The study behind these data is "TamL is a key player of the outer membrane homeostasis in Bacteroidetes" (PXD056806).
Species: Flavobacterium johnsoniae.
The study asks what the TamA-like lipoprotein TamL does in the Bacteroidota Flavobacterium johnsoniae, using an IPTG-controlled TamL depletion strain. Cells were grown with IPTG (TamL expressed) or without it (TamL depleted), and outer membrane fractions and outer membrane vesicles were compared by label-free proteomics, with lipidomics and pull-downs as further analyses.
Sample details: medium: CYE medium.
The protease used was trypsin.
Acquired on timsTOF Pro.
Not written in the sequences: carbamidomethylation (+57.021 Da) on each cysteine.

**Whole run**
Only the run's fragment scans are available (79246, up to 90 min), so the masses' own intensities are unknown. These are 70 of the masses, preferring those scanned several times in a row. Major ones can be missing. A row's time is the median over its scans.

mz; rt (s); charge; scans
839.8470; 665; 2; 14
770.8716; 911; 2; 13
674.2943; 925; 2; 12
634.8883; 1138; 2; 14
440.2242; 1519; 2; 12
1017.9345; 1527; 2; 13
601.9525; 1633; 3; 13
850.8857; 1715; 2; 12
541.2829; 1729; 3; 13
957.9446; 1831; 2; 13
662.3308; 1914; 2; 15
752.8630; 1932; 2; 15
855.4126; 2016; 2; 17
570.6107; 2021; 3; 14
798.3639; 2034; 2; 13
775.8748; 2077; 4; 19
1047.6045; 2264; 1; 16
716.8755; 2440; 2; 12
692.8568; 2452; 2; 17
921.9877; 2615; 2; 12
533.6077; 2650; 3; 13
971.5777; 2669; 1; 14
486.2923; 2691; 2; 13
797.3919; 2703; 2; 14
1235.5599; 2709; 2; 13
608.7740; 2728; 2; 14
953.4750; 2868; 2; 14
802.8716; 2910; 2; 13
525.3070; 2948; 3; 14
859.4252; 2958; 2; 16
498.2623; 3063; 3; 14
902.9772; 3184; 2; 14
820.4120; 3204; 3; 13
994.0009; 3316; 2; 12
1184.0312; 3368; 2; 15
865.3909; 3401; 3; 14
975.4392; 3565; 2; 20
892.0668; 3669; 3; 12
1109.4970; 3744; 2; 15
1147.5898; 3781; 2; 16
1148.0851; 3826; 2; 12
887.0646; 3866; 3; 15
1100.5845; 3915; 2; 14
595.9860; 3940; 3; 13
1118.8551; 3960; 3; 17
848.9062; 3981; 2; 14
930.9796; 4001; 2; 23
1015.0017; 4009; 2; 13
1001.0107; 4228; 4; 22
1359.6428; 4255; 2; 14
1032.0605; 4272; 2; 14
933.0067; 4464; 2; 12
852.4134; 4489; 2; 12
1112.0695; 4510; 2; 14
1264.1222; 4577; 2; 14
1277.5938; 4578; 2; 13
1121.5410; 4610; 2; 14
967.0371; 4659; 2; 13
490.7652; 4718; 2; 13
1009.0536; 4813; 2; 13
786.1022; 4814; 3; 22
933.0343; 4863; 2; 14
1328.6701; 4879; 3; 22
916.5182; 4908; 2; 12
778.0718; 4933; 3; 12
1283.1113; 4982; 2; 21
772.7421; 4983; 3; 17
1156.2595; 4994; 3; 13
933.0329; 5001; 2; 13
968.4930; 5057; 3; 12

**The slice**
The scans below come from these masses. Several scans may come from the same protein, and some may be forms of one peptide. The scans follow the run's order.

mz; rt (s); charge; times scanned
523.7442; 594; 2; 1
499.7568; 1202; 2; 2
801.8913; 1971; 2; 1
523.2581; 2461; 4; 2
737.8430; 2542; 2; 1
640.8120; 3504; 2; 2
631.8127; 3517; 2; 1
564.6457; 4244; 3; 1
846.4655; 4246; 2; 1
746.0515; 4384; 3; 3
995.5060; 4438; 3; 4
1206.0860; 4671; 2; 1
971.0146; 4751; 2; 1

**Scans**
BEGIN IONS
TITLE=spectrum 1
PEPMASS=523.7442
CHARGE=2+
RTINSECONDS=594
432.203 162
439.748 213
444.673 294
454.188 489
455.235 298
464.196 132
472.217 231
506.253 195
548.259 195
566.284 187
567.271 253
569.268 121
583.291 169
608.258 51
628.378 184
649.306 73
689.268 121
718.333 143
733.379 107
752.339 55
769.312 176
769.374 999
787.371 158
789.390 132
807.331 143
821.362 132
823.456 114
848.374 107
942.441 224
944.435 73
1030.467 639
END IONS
Top hit: NYWQNHGK
Chance of being right: 90%
Protein: Peptidase M1 membrane alanine aminopeptidase domain-containing protein (SAMN05444388_102437, A0A1M5J9L9)
Explained peaks: 455.235 -> y(4); 583.291 -> y(5); 769.374 -> y(6); 464.196 -> b(3); 752.339 -> y(6)-NH3; 689.268 -> b(5)-NH3

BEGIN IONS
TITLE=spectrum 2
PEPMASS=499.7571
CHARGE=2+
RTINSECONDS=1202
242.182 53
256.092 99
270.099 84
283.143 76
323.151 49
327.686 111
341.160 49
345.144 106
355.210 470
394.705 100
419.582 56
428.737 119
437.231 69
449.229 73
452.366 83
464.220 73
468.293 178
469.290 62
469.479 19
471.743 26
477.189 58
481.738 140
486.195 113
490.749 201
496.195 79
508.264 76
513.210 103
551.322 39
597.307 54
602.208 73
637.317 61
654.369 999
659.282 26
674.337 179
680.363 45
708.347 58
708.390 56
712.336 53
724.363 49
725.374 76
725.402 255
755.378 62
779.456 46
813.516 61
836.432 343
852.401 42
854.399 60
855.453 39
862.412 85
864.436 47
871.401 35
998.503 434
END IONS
Top hit: GSEAWLHAK
Chance of being right: 99%
Protein: SusE outer membrane protein (SAMN05444388_101740, A0A1M5H7W5)
Explained peaks: 355.210 -> y(3); 468.293 -> y(4); 654.369 -> y(5); 327.686 -> y(5)²⁺; 725.402 -> y(6); 345.144 -> b(4); 852.401 -> b(8); 708.390 -> y(6)-NH3; 836.432 -> y(7)-H2O; 256.092 -> b(3)-H2O; 513.210 -> b(5)-H2O; 490.749 -> p-H2O²⁺; 998.503 -> p; 437.231 -> internal WLH; 508.264 -> internal AWLH

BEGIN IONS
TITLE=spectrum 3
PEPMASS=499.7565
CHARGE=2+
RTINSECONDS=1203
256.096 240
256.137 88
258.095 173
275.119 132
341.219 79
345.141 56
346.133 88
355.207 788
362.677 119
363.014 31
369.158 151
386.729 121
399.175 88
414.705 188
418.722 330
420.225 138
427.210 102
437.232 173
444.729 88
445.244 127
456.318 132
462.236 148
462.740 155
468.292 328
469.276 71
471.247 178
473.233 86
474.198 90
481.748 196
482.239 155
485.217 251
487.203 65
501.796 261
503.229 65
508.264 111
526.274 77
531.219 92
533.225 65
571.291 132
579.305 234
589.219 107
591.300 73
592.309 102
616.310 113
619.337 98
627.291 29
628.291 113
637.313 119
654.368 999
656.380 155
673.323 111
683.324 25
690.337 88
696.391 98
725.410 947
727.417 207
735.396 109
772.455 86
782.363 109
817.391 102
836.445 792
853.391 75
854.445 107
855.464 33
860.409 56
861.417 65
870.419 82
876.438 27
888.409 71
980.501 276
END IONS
The same precursor as scan 2 and at about the same time. Recurring here: that scan's b(4), y(3), y(4), y(5) and y(6).
Top hit: GSEAWLHAK
Chance of being right: 99%
Protein: SusE outer membrane protein (SAMN05444388_101740, A0A1M5H7W5)
Explained peaks: 355.207 -> y(3); 468.292 -> y(4); 654.368 -> y(5); 725.410 -> y(6); 854.445 -> y(7); 471.247 -> y(8)²⁺; 345.141 -> b(4); 531.219 -> b(5); 836.445 -> y(7)-H2O; 418.722 -> y(7)-H2O²⁺; 462.236 -> y(8)-H2O²⁺; 462.740 -> y(8)-NH3²⁺; 256.096 -> b(3)-H2O; 437.232 -> internal WLH; 474.198 -> internal SEAW; 508.264 -> internal AWLH

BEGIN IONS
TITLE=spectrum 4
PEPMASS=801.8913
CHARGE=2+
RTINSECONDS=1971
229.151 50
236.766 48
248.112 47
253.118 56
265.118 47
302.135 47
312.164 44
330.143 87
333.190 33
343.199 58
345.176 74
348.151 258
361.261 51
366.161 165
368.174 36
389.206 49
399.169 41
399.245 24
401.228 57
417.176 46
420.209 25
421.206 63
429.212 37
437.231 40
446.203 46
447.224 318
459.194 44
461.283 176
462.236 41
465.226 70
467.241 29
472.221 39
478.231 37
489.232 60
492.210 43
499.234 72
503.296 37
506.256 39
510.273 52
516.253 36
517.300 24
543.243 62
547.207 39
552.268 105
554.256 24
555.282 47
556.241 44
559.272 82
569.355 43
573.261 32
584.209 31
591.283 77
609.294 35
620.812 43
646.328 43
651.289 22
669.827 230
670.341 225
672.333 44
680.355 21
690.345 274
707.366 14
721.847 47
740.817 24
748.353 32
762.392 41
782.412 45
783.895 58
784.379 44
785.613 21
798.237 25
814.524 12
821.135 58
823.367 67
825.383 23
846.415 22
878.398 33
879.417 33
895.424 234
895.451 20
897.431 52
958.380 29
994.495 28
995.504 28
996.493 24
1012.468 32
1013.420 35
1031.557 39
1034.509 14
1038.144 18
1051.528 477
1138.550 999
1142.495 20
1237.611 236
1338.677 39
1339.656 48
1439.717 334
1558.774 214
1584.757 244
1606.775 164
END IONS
Top hit: YTTVSGVDGFDGTRK
Chance of being right: 99%
Protein: Ferredoxin--NADP reductase (Fjoh_1507, A5FJT9)
Explained peaks: 461.283 -> y(4); 895.424 -> y(8); 994.495 -> y(9); 1051.528 -> y(10); 1138.550 -> y(11); 1237.611 -> y(12); 1338.677 -> y(13); 669.827 -> y(13)²⁺; 1439.717 -> y(14); 265.118 -> b(2); 366.161 -> b(3); 465.226 -> b(4); 552.268 -> b(5); 609.294 -> b(6); 823.367 -> b(8); 1142.495 -> b(11); 762.392 -> y(7)-H2O; 878.398 -> y(8)-NH3; 489.232 -> y(9)-NH3²⁺; 1034.509 -> y(10)-NH3; 348.151 -> b(3)-H2O; 447.224 -> b(4)-H2O; 591.283 -> b(6)-H2O; 690.345 -> b(7)-H2O; 343.199 -> internal VSGV; 345.176 -> internal TVSG; 389.206 -> internal TTVS; 995.504 -> y(9) isotope

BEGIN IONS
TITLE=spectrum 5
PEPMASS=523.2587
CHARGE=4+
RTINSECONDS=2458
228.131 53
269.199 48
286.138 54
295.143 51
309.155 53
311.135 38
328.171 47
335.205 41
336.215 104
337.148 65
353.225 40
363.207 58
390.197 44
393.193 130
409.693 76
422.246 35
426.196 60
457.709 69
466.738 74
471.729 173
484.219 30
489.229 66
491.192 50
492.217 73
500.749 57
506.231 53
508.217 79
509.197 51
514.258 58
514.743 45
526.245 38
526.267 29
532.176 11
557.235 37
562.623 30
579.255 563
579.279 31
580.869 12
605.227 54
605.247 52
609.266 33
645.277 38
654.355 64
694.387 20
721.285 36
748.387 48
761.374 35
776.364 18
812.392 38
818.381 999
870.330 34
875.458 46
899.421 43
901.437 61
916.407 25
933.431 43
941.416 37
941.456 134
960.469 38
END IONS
Top hit: GILNGQADSTNWWIWSGGK
Chance of being right: 60%
Runners-up: anything else, 40%
Protein: Glycoside hydrolase (BKM63_20810, A0A1J7CJM7), if the peptide is right
Explained peaks: 818.381 -> y(14)²⁺; 960.469 -> y(17)²⁺; 654.355 -> b(7)

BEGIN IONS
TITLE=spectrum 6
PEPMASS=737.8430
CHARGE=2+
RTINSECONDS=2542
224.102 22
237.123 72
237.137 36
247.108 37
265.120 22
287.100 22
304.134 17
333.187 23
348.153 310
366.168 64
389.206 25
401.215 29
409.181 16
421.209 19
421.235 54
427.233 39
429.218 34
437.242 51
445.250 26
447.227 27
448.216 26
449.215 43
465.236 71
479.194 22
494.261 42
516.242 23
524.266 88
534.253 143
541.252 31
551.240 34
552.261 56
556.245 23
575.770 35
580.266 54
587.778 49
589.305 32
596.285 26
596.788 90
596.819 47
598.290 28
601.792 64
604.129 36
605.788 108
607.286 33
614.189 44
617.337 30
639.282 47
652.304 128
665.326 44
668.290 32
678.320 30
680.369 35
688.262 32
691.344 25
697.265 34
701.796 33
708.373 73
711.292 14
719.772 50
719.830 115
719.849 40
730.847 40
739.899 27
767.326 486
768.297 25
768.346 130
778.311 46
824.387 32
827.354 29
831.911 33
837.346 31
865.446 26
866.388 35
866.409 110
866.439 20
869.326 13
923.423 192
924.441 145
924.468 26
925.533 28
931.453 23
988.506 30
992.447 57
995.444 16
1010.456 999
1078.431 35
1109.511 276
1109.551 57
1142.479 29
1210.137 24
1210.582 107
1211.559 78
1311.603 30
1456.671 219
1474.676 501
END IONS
Against scan 4, the neutral mass is about 128.10 Da lighter. The peaks in common include scan 4's b(2), b(3), b(4), b(5) and b(11). Moved by the same mass: that scan's y(4) to 333.187 (y(3) here), y(8) to 767.326 (y(7) here), y(9) to 866.409 (y(8) here), y(10) to 923.423 (y(9) here), y(11) to 1010.456 (y(10) here).
Top hit: YTTVSGVDGFDGTR
Chance of being right: 99%
Protein: Ferredoxin--NADP reductase (Fjoh_1507, A5FJT9)
Explained peaks: 333.187 -> y(3); 448.216 -> y(4); 652.304 -> y(6); 767.326 -> y(7); 866.409 -> y(8); 923.423 -> y(9); 1010.456 -> y(10); 1109.511 -> y(11); 1210.582 -> y(12); 605.788 -> y(12)²⁺; 1311.603 -> y(13); 265.120 -> b(2); 366.168 -> b(3); 465.236 -> b(4); 552.261 -> b(5); 1142.479 -> b(11); 992.447 -> y(10)-H2O; 596.788 -> y(12)-H2O²⁺; 247.108 -> b(2)-H2O; 348.153 -> b(3)-H2O; 447.227 -> b(4)-H2O; 534.253 -> b(5)-H2O; 237.123 -> a(2); 437.242 -> a(4); 1474.676 -> p; 389.206 -> internal TTVS

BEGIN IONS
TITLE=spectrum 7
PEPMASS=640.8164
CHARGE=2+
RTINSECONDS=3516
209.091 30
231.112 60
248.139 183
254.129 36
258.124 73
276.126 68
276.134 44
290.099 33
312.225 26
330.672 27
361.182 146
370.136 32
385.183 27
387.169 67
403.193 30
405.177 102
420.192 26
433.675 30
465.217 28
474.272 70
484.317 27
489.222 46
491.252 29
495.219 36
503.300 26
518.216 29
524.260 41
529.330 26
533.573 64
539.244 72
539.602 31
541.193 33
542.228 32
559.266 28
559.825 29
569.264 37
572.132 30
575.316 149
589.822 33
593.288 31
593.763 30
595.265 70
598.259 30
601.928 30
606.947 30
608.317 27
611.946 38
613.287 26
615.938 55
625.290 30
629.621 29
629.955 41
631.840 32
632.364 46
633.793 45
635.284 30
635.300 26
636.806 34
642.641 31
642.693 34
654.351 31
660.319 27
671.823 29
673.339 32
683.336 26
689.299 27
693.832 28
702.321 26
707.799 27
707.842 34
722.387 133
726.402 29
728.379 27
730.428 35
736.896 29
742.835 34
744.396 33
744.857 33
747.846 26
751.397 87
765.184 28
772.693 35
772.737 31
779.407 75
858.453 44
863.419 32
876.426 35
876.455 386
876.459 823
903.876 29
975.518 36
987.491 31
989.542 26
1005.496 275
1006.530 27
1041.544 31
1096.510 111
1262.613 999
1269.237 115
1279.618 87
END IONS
Top hit: QFEPGFTLGER
Chance of being right: 99%
Protein: Ferredoxin--NADP reductase (Fjoh_1507, A5FJT9)
Explained peaks: 361.182 -> y(3); 474.272 -> y(4); 575.316 -> y(5); 722.387 -> y(6); 779.407 -> y(7); 876.459 -> y(8); 1005.496 -> y(9); 276.134 -> b(2); 405.177 -> b(3); 858.453 -> y(8)-H2O; 987.491 -> y(9)-H2O; 258.124 -> b(2)-H2O; 387.169 -> b(3)-H2O; 542.228 -> b(5)-NH3; 689.299 -> b(6)-NH3; 248.139 -> a(2)

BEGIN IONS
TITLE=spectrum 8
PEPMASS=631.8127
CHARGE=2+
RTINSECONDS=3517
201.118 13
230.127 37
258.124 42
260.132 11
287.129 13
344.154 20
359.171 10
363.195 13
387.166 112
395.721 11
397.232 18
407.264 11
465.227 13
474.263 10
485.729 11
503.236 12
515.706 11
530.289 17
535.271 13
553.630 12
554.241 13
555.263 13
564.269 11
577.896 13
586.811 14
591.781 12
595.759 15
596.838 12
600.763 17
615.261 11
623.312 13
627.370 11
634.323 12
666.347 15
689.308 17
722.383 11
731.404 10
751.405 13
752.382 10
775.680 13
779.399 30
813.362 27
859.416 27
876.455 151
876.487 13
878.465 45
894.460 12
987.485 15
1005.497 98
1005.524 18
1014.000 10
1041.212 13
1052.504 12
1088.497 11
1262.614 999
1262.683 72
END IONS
Top hit: no reliable match

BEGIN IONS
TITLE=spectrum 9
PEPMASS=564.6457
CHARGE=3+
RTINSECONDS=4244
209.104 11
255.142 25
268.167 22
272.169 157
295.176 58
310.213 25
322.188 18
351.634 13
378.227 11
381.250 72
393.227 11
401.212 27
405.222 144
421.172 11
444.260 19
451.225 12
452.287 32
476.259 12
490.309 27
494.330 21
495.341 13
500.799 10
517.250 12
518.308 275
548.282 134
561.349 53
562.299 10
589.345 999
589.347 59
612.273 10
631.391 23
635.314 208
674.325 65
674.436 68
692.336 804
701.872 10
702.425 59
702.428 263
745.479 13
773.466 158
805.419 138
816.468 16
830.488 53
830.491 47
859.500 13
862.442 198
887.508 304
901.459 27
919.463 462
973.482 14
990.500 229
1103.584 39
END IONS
Top hit: HAPVIAIAGGLGSFEPR
Chance of being right: 99%
Protein: Ferredoxin--NADP reductase (Fjoh_1507, A5FJT9)
Explained peaks: 272.169 -> y(2); 401.212 -> y(3); 548.282 -> y(4); 635.314 -> y(5); 692.336 -> y(6); 805.419 -> y(7); 862.442 -> y(8); 919.463 -> y(9); 990.500 -> y(10); 1103.584 -> y(11); 209.104 -> b(2); 405.222 -> b(4); 518.308 -> b(5); 589.345 -> b(6); 295.176 -> b(6)²⁺; 702.428 -> b(7); 773.466 -> b(8); 830.488 -> b(9); 887.508 -> b(10); 444.260 -> b(10)²⁺; 500.799 -> b(11)²⁺; 255.142 -> y(2)-NH3; 674.325 -> y(6)-H2O; 901.459 -> y(9)-H2O; 451.225 -> y(9)-H2O²⁺; 378.227 -> b(8)-H2O²⁺; 701.872 -> b(15)-H2O²⁺; 561.349 -> a(6); 674.436 -> a(7); 268.167 -> internal APV; 310.213 -> internal PVI; 381.250 -> internal APVI; 421.172 -> internal GSFE; 494.330 -> internal PVIAI

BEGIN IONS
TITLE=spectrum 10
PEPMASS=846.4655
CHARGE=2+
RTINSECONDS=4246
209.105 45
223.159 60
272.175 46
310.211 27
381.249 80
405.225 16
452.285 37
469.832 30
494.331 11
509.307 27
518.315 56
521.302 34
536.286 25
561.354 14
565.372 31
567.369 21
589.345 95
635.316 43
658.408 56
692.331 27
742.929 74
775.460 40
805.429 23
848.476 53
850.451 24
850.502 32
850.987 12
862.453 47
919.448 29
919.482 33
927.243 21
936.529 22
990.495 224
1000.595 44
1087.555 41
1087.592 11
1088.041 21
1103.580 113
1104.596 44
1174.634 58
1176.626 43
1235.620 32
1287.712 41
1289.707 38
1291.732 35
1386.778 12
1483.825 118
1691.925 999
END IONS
Same neutral mass as scan 9, in a different charge state and at about the same time. Recurring here: that scan's y(2), y(5), y(6), y(7), y(8), y(9), y(10) and y(11).
Top hit: HAPVIAIAGGLGSFEPR
Chance of being right: 99%
Protein: Ferredoxin--NADP reductase (Fjoh_1507, A5FJT9)
Explained peaks: 272.175 -> y(2); 635.316 -> y(5); 692.331 -> y(6); 805.429 -> y(7); 862.453 -> y(8); 919.448 -> y(9); 990.495 -> y(10); 1103.580 -> y(11); 1174.634 -> y(12); 1287.712 -> y(13); 1386.778 -> y(14); 1483.825 -> y(15); 209.105 -> b(2); 405.225 -> b(4); 518.315 -> b(5); 589.345 -> b(6); 1000.595 -> b(11); 1291.732 -> b(14); 561.354 -> a(6); 1691.925 -> p; 310.211 -> internal PVI; 381.249 -> internal APVI; 494.331 -> internal PVIAI; 565.372 -> internal PVIAIA

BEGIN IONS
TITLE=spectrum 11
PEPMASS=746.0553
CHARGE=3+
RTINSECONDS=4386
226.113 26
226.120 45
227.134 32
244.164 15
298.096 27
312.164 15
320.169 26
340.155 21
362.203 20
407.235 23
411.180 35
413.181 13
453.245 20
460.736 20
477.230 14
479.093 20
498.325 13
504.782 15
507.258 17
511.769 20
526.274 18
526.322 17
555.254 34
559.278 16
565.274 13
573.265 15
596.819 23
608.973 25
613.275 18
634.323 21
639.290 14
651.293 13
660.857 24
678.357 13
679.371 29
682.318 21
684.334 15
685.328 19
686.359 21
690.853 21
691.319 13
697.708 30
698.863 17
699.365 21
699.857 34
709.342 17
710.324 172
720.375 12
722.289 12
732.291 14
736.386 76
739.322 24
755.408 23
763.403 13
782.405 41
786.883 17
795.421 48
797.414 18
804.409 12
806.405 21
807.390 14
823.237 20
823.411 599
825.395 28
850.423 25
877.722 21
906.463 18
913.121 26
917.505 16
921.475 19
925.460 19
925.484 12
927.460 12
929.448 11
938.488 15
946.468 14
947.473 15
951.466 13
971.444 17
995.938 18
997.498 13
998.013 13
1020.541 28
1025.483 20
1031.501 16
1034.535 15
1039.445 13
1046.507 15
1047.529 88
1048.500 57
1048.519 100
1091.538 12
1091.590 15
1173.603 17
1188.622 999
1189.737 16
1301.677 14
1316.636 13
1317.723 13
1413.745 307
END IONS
Top hit: CHILDALPQPGGQLSELYPK
Chance of being right: 99%
Protein: Ferredoxin--NADP reductase (Fjoh_1507, A5FJT9)
Explained peaks: 244.164 -> y(2); 736.386 -> y(6); 1034.535 -> y(9); 1188.622 -> y(11); 1413.745 -> y(13); 298.096 -> b(2); 411.180 -> b(3); 639.290 -> b(5); 710.324 -> b(6); 823.411 -> b(7); 460.736 -> b(8)²⁺; 1048.519 -> b(9); 698.863 -> y(13)-NH3²⁺; 755.408 -> y(14)-NH3²⁺; 1031.501 -> b(9)-NH3; 685.328 -> b(13)-H2O²⁺; 906.463 -> b(17)-H2O²⁺; 795.421 -> a(7); 453.245 -> internal PGGQL; 565.274 -> internal PQPGGQ; 699.365 -> y(13)-NH3²⁺ isotope

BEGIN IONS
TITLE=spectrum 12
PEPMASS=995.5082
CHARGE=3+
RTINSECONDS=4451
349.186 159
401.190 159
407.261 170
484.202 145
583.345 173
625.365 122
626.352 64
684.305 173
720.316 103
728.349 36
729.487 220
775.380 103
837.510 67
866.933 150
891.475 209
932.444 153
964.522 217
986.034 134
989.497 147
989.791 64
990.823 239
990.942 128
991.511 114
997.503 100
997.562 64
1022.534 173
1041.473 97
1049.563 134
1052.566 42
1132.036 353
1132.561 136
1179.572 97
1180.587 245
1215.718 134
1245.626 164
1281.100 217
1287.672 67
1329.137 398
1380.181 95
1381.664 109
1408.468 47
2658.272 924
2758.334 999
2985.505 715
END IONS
Top hit: LITPAEVIGINGAEHVESLDIEEN(deam)GAHR
Chance of being right: 80%
Runners-up: anything else, 20%
Protein: Ferredoxin--NADP reductase (Fjoh_1507, A5FJT9), if the peptide is right
Explained peaks: 684.305 -> y(6); 1041.473 -> y(9); 932.444 -> y(17)²⁺; 1180.587 -> y(22)²⁺; 1329.137 -> y(25)²⁺; 2758.334 -> y(26); 625.365 -> b(6); 837.510 -> b(8); 407.261 -> b(4)-H2O; 989.497 -> p-H2O³⁺

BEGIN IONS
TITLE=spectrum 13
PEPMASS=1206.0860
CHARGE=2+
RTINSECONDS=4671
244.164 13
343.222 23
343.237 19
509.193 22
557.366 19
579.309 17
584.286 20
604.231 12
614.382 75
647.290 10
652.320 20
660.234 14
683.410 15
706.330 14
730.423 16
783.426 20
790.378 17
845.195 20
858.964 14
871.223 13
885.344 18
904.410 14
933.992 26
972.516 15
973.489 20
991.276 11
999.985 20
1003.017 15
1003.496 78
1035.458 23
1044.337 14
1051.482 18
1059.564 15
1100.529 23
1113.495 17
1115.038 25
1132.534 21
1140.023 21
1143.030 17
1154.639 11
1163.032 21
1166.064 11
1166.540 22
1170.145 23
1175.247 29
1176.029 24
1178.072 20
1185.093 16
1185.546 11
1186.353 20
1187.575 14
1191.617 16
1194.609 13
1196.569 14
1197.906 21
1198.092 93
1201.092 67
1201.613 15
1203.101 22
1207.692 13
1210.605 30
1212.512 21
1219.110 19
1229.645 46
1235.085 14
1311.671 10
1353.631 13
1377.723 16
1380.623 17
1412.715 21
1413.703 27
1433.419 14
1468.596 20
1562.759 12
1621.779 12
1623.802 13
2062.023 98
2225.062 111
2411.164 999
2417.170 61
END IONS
Top hit: unidentified
Several fragments fit a peptide of similar m/z: SVYGPQGTNMFGLSGWNGTIVPK, charge 2, m/z 1205.59; its peaks: 244.164 -> y(2); 343.237 -> y(3); 557.366 -> y(5); 790.378 -> b(8); 904.410 -> b(9); 1035.458 -> b(10)

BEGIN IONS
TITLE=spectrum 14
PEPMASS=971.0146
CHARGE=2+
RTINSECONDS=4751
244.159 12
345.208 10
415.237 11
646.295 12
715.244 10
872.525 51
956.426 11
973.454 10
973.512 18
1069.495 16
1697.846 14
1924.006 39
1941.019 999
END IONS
Top hit: KIECDYFIPLFGLTPK
Chance of being right: 90%
Protein: Ferredoxin--NADP reductase (Fjoh_1507, A5FJT9)
Explained peaks: 345.208 -> y(3); 872.525 -> y(8); 646.295 -> b(5); 956.426 -> b(7); 1069.495 -> b(8); 1697.846 -> b(14); 1941.019 -> p

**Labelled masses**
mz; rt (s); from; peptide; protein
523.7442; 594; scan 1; NYWQNHGK; Peptidase M1 membrane alanine aminopeptidase domain-containing protein (A0A1M5J9L9)
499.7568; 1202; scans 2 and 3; GSEAWLHAK; SusE outer membrane protein (A0A1M5H7W5)
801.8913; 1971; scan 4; YTTVSGVDGFDGTRK; Fjoh_1507
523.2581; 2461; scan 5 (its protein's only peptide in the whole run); GILNGQADSTNWWIWSGGK (uncertain); Glycoside hydrolase (A0A1J7CJM7), if the peptide is right (rests on one peptide)
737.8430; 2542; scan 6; YTTVSGVDGFDGTR; Fjoh_1507
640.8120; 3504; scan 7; QFEPGFTLGER; Fjoh_1507
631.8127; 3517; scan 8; unlabelled; -
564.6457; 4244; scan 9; HAPVIAIAGGLGSFEPR; Fjoh_1507
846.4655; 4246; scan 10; HAPVIAIAGGLGSFEPR; Fjoh_1507
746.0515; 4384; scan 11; CHILDALPQPGGQLSELYPK; Fjoh_1507
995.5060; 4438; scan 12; LITPAEVIGINGAEHVESLDIEEN(deam)GAHR (uncertain); Fjoh_1507, if the peptide is right
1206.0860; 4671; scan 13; unlabelled; -
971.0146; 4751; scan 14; KIECDYFIPLFGLTPK; Fjoh_1507

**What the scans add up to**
- Scans 4, 6, 7, 9, 10, 11 and 14: 6 peptides of Ferredoxin--NADP reductase (Fjoh_1507, A5FJT9). These scans cover residues 29-48, 75-85, 108-124, 235-250 and 325-339 of its 350 residues. Scan 12 may belong here too.